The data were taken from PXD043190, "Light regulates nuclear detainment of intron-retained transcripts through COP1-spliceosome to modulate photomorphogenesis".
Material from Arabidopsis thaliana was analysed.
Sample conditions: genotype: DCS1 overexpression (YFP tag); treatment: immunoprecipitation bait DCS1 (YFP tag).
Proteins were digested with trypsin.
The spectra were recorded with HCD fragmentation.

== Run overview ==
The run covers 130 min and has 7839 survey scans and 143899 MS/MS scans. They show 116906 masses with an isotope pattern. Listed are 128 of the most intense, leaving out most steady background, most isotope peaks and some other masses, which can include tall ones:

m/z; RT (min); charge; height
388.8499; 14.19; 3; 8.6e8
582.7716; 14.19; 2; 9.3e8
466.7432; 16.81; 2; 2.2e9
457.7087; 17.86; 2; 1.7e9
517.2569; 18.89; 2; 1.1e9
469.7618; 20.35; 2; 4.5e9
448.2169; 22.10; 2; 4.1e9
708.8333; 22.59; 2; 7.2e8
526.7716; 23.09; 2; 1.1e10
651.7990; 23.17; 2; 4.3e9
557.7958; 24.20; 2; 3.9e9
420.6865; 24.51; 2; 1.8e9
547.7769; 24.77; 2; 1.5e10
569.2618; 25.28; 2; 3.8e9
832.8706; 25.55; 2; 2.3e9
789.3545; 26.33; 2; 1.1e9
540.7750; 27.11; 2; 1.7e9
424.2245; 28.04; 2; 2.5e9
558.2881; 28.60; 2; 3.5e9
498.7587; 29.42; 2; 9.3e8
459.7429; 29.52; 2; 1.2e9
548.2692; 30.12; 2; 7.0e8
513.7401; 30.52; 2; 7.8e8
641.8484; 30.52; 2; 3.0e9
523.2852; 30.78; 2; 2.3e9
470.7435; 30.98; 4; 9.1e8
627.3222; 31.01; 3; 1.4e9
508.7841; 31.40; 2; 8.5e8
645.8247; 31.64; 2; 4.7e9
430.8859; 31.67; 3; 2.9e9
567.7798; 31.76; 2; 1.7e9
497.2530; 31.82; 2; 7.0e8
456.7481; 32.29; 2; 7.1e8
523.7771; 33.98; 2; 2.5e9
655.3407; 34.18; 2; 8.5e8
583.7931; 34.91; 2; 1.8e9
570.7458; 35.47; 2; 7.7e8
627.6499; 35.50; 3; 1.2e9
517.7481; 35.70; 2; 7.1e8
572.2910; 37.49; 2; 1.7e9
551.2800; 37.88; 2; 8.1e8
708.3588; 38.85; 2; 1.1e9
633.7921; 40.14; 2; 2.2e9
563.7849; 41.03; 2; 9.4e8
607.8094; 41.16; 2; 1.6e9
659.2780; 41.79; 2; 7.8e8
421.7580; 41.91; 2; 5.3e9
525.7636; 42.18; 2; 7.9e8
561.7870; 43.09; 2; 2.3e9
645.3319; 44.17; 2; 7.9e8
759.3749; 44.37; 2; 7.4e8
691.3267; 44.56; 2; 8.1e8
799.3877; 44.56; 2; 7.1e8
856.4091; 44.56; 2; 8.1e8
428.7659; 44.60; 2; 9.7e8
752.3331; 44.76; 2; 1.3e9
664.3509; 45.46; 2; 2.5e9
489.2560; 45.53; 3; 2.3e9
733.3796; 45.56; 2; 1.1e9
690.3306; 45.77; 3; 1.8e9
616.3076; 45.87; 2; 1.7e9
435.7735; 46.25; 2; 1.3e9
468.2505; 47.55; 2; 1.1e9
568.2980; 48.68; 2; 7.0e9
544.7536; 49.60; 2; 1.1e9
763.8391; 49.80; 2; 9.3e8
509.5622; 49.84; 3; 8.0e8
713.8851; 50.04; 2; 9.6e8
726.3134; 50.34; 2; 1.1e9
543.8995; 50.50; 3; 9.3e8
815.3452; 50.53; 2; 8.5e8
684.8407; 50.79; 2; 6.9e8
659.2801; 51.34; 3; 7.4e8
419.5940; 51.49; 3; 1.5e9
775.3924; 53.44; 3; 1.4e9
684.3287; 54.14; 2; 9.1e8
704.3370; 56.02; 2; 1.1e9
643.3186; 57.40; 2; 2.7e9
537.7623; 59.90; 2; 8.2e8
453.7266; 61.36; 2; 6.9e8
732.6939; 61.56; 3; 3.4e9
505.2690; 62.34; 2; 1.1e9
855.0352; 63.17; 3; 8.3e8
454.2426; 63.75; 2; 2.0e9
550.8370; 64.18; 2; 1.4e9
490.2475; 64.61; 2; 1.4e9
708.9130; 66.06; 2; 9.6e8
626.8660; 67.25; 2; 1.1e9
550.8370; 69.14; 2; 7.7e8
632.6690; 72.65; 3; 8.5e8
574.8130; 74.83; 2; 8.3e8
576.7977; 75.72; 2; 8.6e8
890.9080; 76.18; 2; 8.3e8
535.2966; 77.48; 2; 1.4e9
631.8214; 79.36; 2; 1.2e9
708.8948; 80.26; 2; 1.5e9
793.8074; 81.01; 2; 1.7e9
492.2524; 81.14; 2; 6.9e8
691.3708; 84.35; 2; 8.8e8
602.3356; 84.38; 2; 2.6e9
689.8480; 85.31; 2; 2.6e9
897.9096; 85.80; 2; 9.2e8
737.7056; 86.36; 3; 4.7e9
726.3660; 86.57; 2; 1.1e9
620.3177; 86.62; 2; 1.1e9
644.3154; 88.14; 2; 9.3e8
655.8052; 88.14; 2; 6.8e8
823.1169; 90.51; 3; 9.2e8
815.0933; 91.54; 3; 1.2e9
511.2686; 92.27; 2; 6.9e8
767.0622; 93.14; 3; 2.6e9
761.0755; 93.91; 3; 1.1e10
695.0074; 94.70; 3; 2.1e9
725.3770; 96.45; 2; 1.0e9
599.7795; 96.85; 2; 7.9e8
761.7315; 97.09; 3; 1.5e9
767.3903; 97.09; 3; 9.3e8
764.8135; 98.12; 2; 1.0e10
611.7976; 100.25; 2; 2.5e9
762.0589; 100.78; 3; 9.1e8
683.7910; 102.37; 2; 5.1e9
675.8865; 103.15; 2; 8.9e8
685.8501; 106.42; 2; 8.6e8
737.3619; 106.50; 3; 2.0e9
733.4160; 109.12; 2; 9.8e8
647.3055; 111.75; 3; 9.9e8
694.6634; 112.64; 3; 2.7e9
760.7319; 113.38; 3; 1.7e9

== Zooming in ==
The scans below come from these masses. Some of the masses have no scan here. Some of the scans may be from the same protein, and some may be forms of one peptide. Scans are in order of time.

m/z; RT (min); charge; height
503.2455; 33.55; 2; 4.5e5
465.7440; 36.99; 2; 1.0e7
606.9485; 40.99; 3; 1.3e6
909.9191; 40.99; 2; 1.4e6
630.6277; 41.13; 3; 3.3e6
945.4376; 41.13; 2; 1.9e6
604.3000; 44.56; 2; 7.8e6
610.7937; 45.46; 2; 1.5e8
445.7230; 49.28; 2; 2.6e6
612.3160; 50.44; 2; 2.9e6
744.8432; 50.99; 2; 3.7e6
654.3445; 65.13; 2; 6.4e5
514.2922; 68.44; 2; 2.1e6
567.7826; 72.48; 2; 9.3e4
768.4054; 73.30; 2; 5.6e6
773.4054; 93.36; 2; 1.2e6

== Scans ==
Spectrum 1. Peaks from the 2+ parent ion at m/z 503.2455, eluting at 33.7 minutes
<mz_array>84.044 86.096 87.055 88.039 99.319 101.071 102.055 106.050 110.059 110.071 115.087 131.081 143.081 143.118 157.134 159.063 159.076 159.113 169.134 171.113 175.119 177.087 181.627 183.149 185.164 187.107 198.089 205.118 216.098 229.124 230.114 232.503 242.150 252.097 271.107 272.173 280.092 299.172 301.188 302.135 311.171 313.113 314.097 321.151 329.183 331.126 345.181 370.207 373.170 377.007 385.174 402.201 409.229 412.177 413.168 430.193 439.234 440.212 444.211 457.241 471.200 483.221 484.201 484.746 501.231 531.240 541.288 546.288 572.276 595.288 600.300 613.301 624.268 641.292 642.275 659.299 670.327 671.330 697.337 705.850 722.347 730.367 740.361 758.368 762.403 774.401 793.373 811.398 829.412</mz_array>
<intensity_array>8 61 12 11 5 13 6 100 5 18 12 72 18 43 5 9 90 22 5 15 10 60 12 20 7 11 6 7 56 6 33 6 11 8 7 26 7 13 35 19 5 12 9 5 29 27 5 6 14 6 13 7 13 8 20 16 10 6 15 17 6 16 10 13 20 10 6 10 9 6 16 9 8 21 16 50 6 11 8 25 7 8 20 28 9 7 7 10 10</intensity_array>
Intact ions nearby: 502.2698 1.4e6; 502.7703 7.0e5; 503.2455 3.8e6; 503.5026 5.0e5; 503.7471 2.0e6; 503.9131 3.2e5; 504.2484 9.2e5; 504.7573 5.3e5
Sequences that fit:
* SAGIQSDVAAS: high, 99%
Source protein: Plastidic glucose transporter 4 (At5g16150, Q56ZZ7)
Interpreted peaks: 106.050 (y1); 177.087 (y2); 159.076 (b2); 216.098 (b3); 329.183 (b4); 457.241 (b5); 659.299 (b7); 758.368 (b8); 829.412 (b9); 88.039 (y1-H2O); 230.114 (y3-H2O); 444.211 (y5-H2O); 531.240 (y6-H2O); 198.089 (b3-H2O); 311.171 (b4-H2O); 439.234 (b5-H2O); 440.212 (b5-NH3); 641.292 (b7-H2O); 642.275 (b7-NH3); 740.361 (b8-H2O); 811.398 (b9-H2O); 131.081 (a2); 301.188 (a4); 115.087 (internal AA-CO); 143.081 (internal AA); 143.118 (internal GI-CO); 171.113 (internal GI); 242.150 (internal IQ); 299.172 (internal GIQ); 302.135 (internal SDV); 313.113 (internal QSD-H2O); 331.126 (internal QSD); 370.207 (internal AGIQ); 373.170 (internal SDVA); 430.193 (internal QSDV); 84.044 (imm. Q-NH3); 86.096 (imm. L/I); 101.071 (imm. Q)

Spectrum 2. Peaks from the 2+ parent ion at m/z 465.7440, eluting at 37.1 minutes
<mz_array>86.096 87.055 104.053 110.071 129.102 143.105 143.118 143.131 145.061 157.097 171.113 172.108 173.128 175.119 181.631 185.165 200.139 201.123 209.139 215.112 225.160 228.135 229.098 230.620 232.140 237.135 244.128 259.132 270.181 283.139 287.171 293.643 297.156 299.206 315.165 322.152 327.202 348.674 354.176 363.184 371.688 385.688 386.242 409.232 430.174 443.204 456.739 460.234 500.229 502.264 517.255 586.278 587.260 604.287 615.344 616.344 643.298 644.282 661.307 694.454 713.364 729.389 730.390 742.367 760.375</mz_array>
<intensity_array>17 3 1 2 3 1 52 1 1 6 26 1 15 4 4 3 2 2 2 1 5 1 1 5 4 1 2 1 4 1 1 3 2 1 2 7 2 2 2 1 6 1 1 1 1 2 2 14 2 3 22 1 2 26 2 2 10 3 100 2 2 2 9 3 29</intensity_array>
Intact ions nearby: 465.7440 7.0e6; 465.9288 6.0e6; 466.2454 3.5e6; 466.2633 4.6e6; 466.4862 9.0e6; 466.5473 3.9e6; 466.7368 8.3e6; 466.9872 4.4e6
Sequences that fit: unknown

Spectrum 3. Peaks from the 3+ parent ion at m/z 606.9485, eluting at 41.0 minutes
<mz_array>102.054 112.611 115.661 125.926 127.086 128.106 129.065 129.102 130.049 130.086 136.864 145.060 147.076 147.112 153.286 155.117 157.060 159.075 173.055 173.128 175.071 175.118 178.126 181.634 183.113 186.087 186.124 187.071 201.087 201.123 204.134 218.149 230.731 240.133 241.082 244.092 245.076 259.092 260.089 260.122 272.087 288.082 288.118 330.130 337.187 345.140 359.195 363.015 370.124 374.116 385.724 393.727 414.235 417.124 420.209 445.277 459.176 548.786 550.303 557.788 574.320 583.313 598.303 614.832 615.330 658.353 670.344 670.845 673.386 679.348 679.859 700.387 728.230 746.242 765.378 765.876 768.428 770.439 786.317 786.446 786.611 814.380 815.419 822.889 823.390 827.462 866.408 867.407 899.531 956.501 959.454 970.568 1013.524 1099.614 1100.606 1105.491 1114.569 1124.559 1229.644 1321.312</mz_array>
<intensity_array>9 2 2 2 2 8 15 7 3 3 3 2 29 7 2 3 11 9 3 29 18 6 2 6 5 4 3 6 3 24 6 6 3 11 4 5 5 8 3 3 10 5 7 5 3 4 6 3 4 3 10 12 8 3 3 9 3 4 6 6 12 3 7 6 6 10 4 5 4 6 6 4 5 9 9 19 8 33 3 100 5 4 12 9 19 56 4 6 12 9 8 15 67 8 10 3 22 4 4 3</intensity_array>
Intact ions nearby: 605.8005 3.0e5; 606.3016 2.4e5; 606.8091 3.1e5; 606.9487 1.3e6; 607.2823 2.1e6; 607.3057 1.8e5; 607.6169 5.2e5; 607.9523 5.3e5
Sequences that fit:
* SSDGDEEEAIPLRSEGK: high, 99%
Source protein: Plastidic glucose transporter 4 (At5g16150, Q56ZZ7)
Interpreted peaks: 147.112 (y1); 204.134 (y2); 420.209 (y4); 786.446 (y7); 393.727 (y7^2); 899.531 (y8); 970.568 (y9); 1099.614 (y10); 550.303 (y10^2); 614.832 (y11^2); 679.348 (y12^2); 765.378 (y14^2); 822.889 (y15^2); 866.408 (y16^2); 175.071 (b2); 129.102 (y1-H2O); 130.086 (y1-NH3); 186.124 (y2-H2O); 768.428 (y7-H2O); 670.344 (y12-H2O^2); 670.845 (y12-NH3^2); 814.380 (y15-NH3^2); 157.060 (b2-H2O); 272.087 (b3-H2O); 147.076 (a2); 260.089 (internal SDG); 288.082 (internal DGD); 330.130 (internal EEA); 374.116 (internal DEE); 417.124 (internal DGDE); 102.054 (imm. E); 615.330 (y11^2 M+1)

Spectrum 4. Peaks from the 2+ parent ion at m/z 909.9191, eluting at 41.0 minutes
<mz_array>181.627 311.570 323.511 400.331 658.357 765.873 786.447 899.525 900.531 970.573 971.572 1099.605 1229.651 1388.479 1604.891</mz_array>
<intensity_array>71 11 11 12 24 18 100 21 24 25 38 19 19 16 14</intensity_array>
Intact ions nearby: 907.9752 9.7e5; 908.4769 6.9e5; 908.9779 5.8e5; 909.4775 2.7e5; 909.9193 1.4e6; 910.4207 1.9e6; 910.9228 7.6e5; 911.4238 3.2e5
Same neutral mass as scan 3, at another charge and at about the same time. The peaks in common include that scan's y7, y8, y9 and y10.
Sequences that fit:
* SSDGDEEEAIPLRSEGK: fairly high, 90%
Source protein: Plastidic glucose transporter 4 (At5g16150, Q56ZZ7)
Interpreted peaks: 786.447 (y7); 899.525 (y8); 970.573 (y9); 1099.605 (y10); 900.531 (y8 M+1)

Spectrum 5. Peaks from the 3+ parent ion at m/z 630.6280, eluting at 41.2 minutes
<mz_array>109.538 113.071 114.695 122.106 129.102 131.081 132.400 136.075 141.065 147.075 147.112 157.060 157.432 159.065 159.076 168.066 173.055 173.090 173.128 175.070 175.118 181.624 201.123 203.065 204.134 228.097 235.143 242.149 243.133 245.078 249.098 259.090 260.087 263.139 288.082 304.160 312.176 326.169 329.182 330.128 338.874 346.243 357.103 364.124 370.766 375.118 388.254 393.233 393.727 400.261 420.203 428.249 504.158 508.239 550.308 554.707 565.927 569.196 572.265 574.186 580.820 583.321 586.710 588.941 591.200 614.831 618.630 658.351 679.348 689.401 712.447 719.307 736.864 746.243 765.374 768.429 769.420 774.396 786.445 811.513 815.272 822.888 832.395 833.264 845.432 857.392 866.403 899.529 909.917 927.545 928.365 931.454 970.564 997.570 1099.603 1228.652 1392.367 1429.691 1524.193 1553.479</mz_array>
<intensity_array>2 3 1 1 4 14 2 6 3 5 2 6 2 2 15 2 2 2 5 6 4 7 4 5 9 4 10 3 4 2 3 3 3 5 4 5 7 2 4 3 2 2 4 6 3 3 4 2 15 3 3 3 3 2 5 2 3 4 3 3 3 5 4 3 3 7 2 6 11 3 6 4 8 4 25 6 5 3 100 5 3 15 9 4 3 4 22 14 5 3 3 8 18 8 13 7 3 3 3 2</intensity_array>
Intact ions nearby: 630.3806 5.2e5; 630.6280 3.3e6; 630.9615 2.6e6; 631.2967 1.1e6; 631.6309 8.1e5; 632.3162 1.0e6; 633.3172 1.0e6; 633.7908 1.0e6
Compared with scan 3, the neutral mass is about 71.04 Da heavier. Recurring here: that scan's y9, y10, y10^2, y11^2, y12^2, y14^2, y15^2 and y16^2.
Sequences that fit:
* ASSDGDEEEAIPLRSEGK: high, 99%
Source protein: Plastidic glucose transporter 4 (At5g16150, Q56ZZ7)
Interpreted peaks: 147.112 (y1); 204.134 (y2); 420.203 (y4); 689.401 (y6); 786.445 (y7); 393.727 (y7^2); 899.529 (y8); 970.564 (y9); 1099.603 (y10); 550.308 (y10^2); 1228.652 (y11); 614.831 (y11^2); 679.348 (y12^2); 736.864 (y13^2); 765.374 (y14^2); 822.888 (y15^2); 866.403 (y16^2); 909.917 (y17^2); 159.076 (b2); 129.102 (y1-H2O); 768.429 (y7-H2O); 769.420 (y7-NH3); 857.392 (y16-H2O^2); 141.065 (b2-H2O); 228.097 (b3-H2O); 131.081 (a2); 147.075 (internal SS-CO); 157.060 (internal SS-H2O); 173.055 (internal DG); 175.070 (internal SS); 203.065 (internal SD); 245.078 (internal DE); 259.090 (internal EE); 260.087 (internal SDG); 288.082 (internal DGD); 330.128 (internal EEA); 583.321 (internal PLRSE)

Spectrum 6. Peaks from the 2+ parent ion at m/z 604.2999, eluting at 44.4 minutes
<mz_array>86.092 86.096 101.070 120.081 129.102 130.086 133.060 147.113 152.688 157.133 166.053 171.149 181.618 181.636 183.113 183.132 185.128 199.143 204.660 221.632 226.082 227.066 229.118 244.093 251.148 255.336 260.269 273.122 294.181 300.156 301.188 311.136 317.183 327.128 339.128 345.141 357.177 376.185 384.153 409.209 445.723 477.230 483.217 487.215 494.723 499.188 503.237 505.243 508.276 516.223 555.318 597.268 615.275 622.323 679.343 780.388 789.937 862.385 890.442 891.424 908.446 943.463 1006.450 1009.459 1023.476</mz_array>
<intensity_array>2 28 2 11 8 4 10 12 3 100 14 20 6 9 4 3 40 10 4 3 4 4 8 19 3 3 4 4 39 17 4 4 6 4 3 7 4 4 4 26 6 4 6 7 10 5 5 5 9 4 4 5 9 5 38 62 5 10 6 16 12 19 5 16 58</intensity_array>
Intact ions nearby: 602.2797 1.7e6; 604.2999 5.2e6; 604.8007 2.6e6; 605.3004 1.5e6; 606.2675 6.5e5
Sequences that fit:
* ALDQTGNVDFK: high, 99%
Source protein: Histidine-containing phosphotransfer protein 3 (AHP3, Q9SAZ5)
Interpreted peaks: 147.113 (y1); 294.181 (y2); 409.209 (y3); 508.276 (y4); 622.323 (y5); 679.343 (y6); 780.388 (y7); 908.446 (y8); 1023.476 (y9); 185.128 (b2); 300.156 (b3); 129.102 (y1-H2O); 130.086 (y1-NH3); 890.442 (y8-H2O); 891.424 (y8-NH3); 445.723 (y8-H2O^2); 1006.450 (y9-NH3); 503.237 (y9-H2O^2); 157.133 (a2); 229.118 (internal LD); 244.093 (internal DQ); 273.122 (internal TGN); 327.128 (internal DQT-H2O); 345.141 (internal DQT); 357.177 (internal LDQ); 86.096 (imm. L/I); 101.070 (imm. Q); 120.081 (imm. F)

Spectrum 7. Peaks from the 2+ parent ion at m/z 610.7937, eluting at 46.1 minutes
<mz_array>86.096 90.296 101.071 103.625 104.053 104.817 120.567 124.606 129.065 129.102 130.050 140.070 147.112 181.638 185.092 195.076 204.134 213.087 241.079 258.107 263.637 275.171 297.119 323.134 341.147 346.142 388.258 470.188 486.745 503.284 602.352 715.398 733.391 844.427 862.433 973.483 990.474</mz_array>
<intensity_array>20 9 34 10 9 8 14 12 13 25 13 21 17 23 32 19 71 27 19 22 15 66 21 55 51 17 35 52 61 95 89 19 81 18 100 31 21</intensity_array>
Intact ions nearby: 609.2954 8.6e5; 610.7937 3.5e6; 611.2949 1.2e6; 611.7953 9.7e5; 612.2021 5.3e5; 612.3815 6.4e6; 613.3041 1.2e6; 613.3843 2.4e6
Sequences that fit:
* ETQEMVDLAGK: high, 99%
Source protein: Cinnamyl alcohol dehydrogenase 7 (CAD7, Q02971)
Interpreted peaks: 147.112 (y1); 204.134 (y2); 275.171 (y3); 388.258 (y4); 503.284 (y5); 602.352 (y6); 733.391 (y7); 862.433 (y8); 129.102 (y1-H2O); 844.427 (y8-H2O); 486.745 (y9-H2O^2); 213.087 (b2-H2O); 341.147 (b3-H2O); 470.188 (b4-H2O); 129.065 (internal AG); 258.107 (internal QE); 346.142 (internal MVD); 86.096 (imm. L/I); 101.071 (imm. Q); 104.053 (imm. M)

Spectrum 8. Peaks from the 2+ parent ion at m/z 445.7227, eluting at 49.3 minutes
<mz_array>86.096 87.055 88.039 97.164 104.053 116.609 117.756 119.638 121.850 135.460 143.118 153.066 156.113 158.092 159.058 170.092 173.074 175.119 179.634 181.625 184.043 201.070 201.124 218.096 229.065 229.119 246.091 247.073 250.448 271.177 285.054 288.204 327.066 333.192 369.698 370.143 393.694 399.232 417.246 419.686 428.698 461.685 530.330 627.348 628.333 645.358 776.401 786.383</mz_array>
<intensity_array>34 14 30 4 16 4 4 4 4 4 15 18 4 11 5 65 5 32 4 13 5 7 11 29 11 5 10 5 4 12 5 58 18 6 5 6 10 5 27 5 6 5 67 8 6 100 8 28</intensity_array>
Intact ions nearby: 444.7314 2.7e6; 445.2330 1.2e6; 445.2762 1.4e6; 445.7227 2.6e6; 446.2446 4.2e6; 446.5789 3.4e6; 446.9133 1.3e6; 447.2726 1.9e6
Sequences that fit:
* NMDLEIR: high, 99%
Source protein: Vacuolar protein sorting-associated protein 26A (VPS26A, Q9FJD0) (or a close relative)
Interpreted peaks: 175.119 (y1); 288.204 (y2); 417.246 (y3); 530.330 (y4); 645.358 (y5); 776.401 (y6); 246.091 (b2); 158.092 (y1-NH3); 271.177 (y2-NH3); 399.232 (y3-H2O); 627.348 (y5-H2O); 628.333 (y5-NH3); 229.065 (b2-NH3); 87.055 (a1); 218.096 (a2); 201.124 (internal DL-CO); 229.119 (internal DL); 247.073 (internal MD); 86.096 (imm. L/I); 88.039 (imm. D); 104.053 (imm. M)

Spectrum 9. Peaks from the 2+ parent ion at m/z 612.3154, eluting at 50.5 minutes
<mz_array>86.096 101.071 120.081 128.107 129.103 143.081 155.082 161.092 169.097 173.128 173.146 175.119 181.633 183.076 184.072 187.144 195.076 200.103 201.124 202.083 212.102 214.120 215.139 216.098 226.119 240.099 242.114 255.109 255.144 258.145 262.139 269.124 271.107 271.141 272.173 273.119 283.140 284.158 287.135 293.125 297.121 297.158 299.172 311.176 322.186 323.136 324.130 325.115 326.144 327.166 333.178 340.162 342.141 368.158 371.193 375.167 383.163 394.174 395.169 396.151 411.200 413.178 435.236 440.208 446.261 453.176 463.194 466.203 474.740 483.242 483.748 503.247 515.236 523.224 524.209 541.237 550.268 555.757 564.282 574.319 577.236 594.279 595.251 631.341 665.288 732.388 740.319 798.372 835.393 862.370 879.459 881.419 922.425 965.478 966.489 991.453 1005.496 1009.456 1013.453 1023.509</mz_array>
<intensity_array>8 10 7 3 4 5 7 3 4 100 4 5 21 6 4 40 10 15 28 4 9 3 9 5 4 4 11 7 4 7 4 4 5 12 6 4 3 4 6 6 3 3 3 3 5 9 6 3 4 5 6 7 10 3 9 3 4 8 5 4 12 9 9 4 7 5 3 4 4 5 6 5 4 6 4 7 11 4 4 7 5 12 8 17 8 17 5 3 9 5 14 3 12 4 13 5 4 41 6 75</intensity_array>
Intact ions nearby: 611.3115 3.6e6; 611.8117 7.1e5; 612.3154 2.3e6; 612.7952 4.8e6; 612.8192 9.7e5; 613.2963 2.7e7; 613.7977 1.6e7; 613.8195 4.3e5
Sequences that fit:
* TVGSFTGGALADK: high, 99%
Source protein: Plastidic glucose transporter 4 (At5g16150, Q56ZZ7)
Interpreted peaks: 262.139 (y2); 333.178 (y3); 446.261 (y4); 574.319 (y6); 631.341 (y7); 732.388 (y8); 879.459 (y9); 966.489 (y10); 483.748 (y10^2); 1023.509 (y11); 201.124 (b2); 258.145 (b3); 129.103 (y1-H2O); 474.740 (y10-H2O^2); 1005.496 (y11-H2O); 327.166 (b4-H2O); 173.128 (a2); 216.098 (internal TGG); 287.135 (internal TGGA); 299.172 (internal GGAL); 371.193 (internal ALAD); 86.096 (imm. L/I); 120.081 (imm. F)

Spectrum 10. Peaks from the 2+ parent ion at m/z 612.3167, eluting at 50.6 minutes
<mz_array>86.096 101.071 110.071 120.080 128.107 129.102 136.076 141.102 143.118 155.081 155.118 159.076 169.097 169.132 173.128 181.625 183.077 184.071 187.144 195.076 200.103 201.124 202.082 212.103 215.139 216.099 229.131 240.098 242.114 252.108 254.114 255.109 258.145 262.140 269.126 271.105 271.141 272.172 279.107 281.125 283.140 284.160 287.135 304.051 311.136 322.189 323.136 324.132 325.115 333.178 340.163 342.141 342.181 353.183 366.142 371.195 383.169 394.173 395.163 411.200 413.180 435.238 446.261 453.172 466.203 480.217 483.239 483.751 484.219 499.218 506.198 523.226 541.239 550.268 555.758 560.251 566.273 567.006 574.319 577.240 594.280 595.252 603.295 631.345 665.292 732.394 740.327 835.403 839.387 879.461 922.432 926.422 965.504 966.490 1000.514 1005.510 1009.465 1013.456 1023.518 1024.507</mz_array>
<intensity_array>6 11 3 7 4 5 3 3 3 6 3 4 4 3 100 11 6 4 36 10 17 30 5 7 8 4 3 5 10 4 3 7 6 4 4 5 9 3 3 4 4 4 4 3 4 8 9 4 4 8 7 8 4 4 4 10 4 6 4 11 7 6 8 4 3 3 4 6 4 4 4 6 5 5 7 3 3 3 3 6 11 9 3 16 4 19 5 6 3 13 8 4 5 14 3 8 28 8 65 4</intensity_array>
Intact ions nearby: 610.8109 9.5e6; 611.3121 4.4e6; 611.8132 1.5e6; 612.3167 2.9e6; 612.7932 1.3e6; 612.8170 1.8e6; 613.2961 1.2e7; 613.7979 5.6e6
The same precursor as scan 9 and at about the same time. Shared peaks include that scan's y4, y6, y7, y8, y9, y10, y10^2 and y11.
Sequences that fit:
* TVGSFTGGALADK: high, 99%
Source protein: Plastidic glucose transporter 4 (At5g16150, Q56ZZ7)
Interpreted peaks: 262.140 (y2); 333.178 (y3); 446.261 (y4); 574.319 (y6); 631.345 (y7); 732.394 (y8); 879.461 (y9); 966.490 (y10); 483.751 (y10^2); 1023.518 (y11); 201.124 (b2); 258.145 (b3); 129.102 (y1-H2O); 1005.510 (y11-H2O); 173.128 (a2); 216.099 (internal TGG); 287.135 (internal TGGA); 371.195 (internal ALAD); 86.096 (imm. L/I); 120.080 (imm. F)

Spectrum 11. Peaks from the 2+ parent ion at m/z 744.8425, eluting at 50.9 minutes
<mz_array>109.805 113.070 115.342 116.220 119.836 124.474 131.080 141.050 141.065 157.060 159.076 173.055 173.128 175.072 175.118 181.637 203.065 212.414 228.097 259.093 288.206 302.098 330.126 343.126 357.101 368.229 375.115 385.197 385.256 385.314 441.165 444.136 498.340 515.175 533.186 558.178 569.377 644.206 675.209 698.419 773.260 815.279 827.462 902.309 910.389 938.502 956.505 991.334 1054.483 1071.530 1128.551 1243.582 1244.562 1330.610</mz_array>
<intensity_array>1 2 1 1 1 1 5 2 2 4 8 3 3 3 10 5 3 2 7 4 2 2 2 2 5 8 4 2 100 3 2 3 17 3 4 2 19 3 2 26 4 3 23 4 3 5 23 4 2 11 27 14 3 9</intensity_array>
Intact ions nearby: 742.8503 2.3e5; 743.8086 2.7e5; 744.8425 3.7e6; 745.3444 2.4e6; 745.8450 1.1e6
Compared with scan 5, the neutral mass is about 401.19 Da lighter. The peaks in common include scan 5's b2. Shifted by that mass: scan 5's y6 to 288.206 (y2 here), y7 to 385.256 (y3 here), y8 to 498.340 (y4 here), y9 to 569.377 (y5 here), y10 to 698.419 (y6 here).
Sequences that fit:
* ASSDGDEEEAIPLR: high, 99%
Source protein: Plastidic glucose transporter 4 (At5g16150, Q56ZZ7)
Interpreted peaks: 175.118 (y1); 288.206 (y2); 385.256 (y3); 498.340 (y4); 569.377 (y5); 698.419 (y6); 827.462 (y7); 956.505 (y8); 1071.530 (y9); 1128.551 (y10); 1243.582 (y11); 1330.610 (y12); 159.076 (b2); 533.186 (b6); 368.229 (y3-NH3); 938.502 (y8-H2O); 141.065 (b2-H2O); 228.097 (b3-H2O); 343.126 (b4-H2O); 515.175 (b6-H2O); 773.260 (b8-H2O); 131.080 (a2); 157.060 (internal SS-H2O); 173.055 (internal DG); 175.072 (internal SS); 203.065 (internal SD); 259.093 (internal EE); 302.098 (internal GDE); 375.115 (internal SDGD)

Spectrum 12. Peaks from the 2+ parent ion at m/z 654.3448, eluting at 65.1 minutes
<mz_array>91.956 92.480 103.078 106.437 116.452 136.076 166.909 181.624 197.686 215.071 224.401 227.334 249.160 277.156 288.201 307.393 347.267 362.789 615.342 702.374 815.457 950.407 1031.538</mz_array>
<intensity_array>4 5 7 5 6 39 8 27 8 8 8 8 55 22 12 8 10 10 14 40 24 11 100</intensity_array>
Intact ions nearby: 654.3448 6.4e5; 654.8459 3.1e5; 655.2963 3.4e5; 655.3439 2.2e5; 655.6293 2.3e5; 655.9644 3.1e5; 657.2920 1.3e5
Sequences that fit:
* YISEISPTEIR: high, 99%
Source protein: Plastidic glucose transporter 4 (At5g16150, Q56ZZ7)
Interpreted peaks: 288.201 (y2); 615.342 (y5); 702.374 (y6); 815.457 (y7); 1031.538 (y9); 277.156 (b2); 249.160 (a2); 136.076 (imm. Y)

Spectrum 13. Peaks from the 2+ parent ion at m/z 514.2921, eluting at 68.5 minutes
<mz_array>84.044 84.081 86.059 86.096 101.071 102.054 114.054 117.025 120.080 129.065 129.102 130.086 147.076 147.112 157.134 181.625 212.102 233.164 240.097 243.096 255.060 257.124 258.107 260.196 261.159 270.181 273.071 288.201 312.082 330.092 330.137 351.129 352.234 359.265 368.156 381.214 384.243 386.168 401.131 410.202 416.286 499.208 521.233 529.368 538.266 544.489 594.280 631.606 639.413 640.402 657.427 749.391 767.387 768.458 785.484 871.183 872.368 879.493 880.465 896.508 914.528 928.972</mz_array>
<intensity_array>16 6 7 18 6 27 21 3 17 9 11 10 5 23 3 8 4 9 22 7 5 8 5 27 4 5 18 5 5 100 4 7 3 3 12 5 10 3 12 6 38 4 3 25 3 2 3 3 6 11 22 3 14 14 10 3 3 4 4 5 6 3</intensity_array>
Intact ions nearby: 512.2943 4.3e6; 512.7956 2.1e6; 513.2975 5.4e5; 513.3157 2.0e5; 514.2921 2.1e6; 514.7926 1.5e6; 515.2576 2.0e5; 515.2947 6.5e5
Sequences that fit:
* [Acetyl]-AEQQLGVLK: high, 99%
Source protein: Inorganic phosphate transporter 1-1 (PHT1-1, Q8VYM2) (or a close relative)
Interpreted peaks: 147.112 (y1); 260.196 (y2); 359.265 (y3); 416.286 (y4); 529.368 (y5); 657.427 (y6); 785.484 (y7); 914.528 (y8); 114.054 (b1); 243.096 (b2); 499.208 (b4); 129.102 (y1-H2O); 130.086 (y1-NH3); 640.402 (y6-NH3); 768.458 (y7-NH3); 896.508 (y8-H2O); 594.280 (b5-H2O); 86.059 (a1); 270.181 (internal LGV); 368.156 (internal EQQ-H2O); 386.168 (internal EQQ); 84.044 (imm. E-H2O); 84.081 (imm. K-NH3); 86.096 (imm. L/I); 101.071 (imm. Q); 102.054 (imm. E)

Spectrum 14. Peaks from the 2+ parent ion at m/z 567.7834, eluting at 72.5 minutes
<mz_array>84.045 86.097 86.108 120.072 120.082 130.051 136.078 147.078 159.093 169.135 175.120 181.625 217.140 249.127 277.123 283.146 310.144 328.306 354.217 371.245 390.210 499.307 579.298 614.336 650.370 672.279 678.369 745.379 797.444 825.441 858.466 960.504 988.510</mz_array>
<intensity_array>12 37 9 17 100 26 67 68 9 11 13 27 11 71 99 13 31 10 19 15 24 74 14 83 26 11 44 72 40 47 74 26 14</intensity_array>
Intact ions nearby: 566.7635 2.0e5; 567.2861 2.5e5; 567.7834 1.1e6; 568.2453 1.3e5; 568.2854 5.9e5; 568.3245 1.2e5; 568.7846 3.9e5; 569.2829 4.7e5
Sequences that fit:
* FELMDGAPVR: high, 99%
Source protein: Vacuolar protein sorting-associated protein 26A (VPS26A, Q9FJD0)
Interpreted peaks: 175.120 (y1); 371.245 (y3); 499.307 (y5); 614.336 (y6); 745.379 (y7); 858.466 (y8); 277.123 (b2); 390.210 (b3); 354.217 (y3-NH3); 249.127 (a2); 84.045 (imm. E-H2O); 86.097 (imm. L/I); 120.082 (imm. F)

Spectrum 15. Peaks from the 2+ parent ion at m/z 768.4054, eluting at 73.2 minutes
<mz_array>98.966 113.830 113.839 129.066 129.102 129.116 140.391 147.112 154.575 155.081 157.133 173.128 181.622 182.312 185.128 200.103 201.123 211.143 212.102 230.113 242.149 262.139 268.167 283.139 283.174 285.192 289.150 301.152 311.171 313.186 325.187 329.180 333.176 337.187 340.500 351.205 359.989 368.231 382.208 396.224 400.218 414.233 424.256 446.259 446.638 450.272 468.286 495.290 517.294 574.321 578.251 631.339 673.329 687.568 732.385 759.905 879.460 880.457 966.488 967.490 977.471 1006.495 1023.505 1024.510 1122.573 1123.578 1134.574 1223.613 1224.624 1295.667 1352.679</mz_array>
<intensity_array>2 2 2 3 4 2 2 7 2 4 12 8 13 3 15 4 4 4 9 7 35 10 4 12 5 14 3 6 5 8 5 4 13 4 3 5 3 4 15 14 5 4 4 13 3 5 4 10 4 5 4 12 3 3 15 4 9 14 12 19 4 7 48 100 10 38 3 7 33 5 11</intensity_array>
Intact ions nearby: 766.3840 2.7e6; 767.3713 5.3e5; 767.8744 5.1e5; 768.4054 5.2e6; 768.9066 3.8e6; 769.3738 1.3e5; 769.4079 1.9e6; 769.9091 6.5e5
Relative to scan 10, the neutral mass is about 312.18 Da heavier. Shared peaks include that scan's y3, y4, y6, y7, y8, y9, y10 and y11.
Sequences that fit:
* LAGATVGSFTGGALADK: high, 99%
Source protein: Plastidic glucose transporter 4 (At5g16150, Q56ZZ7)
Interpreted peaks: 147.112 (y1); 262.139 (y2); 333.176 (y3); 446.259 (y4); 517.294 (y5); 574.321 (y6); 631.339 (y7); 732.385 (y8); 879.460 (y9); 966.488 (y10); 1023.505 (y11); 1122.573 (y12); 1223.613 (y13); 185.128 (b2); 242.149 (b3); 313.186 (b4); 414.233 (b5); 129.102 (y1-H2O); 396.224 (b5-H2O); 495.290 (b6-H2O); 157.133 (a2); 285.192 (a4); 200.103 (internal AGA); 212.102 (internal GAT-H2O); 230.113 (internal GAT); 329.180 (internal GATV)

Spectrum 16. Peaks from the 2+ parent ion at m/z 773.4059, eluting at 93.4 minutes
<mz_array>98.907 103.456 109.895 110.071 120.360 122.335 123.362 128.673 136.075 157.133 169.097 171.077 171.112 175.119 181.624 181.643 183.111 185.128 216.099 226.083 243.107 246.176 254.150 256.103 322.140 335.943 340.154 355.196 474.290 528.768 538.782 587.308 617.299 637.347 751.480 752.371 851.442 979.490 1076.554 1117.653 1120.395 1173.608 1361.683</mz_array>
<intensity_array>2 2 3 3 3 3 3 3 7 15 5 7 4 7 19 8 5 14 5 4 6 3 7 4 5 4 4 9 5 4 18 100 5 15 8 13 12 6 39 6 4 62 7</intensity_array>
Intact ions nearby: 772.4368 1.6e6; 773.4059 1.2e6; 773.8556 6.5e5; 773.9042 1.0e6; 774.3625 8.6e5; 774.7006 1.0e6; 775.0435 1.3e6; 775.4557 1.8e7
Sequences that fit:
* ALSTPPQVDYIWR: high, 99%
Source protein: Inorganic phosphate transporter 1-1 (PHT1-1, Q8VYM2) (or a close relative)
Interpreted peaks: 175.119 (y1); 637.347 (y4); 752.371 (y5); 851.442 (y6); 979.490 (y7); 1076.554 (y8); 538.782 (y8^2); 1173.608 (y9); 587.308 (y9^2); 1361.683 (y11); 185.128 (b2); 254.150 (b3-H2O); 355.196 (b4-H2O); 157.133 (a2); 136.075 (imm. Y)

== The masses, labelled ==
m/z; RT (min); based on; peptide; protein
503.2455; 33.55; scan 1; SAGIQSDVAAS; At5g16150
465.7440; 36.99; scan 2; not assigned; -
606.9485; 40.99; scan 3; SSDGDEEEAIPLRSEGK; At5g16150
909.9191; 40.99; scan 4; SSDGDEEEAIPLRSEGK; At5g16150
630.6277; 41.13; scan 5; ASSDGDEEEAIPLRSEGK; At5g16150
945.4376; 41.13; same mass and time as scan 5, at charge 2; ASSDGDEEEAIPLRSEGK; At5g16150
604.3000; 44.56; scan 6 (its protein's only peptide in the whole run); ALDQTGNVDFK; AHP3 (rests on one peptide)
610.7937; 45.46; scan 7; ETQEMVDLAGK; CAD7
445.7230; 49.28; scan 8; NMDLEIR; VPS26A (or a close relative)
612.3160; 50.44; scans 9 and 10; TVGSFTGGALADK; At5g16150
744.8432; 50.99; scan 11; ASSDGDEEEAIPLR; At5g16150
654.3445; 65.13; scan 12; YISEISPTEIR; At5g16150
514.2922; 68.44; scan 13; [Acetyl]-AEQQLGVLK; PHT1-1 (or a close relative)
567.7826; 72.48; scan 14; FELMDGAPVR; VPS26A
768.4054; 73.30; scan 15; LAGATVGSFTGGALADK; At5g16150
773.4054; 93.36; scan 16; ALSTPPQVDYIWR; PHT1-1 (or a close relative)

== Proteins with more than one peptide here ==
- Scans 1, 3, 4, 5, 9, 10, 11, 12 and 15: 7 peptides of Plastidic glucose transporter 4 (At5g16150, Q56ZZ7). These scans cover residues 83-100, 154-170, 221-231 and 374-384 of its 546 residues.
- Scans 8 and 14: 2 peptides of Vacuolar protein sorting-associated protein 26A (VPS26A, Q9FJD0). These scans cover residues 206-212 and 233-242 of its 302 residues. 1 of the peptides could also come from a close relative.
- Scans 13 and 16: 2 peptides of Inorganic phosphate transporter 1-1 (PHT1-1, Q8VYM2). These scans cover residues 2-10 and 204-216 of its 524 residues. Each could also come from a close relative.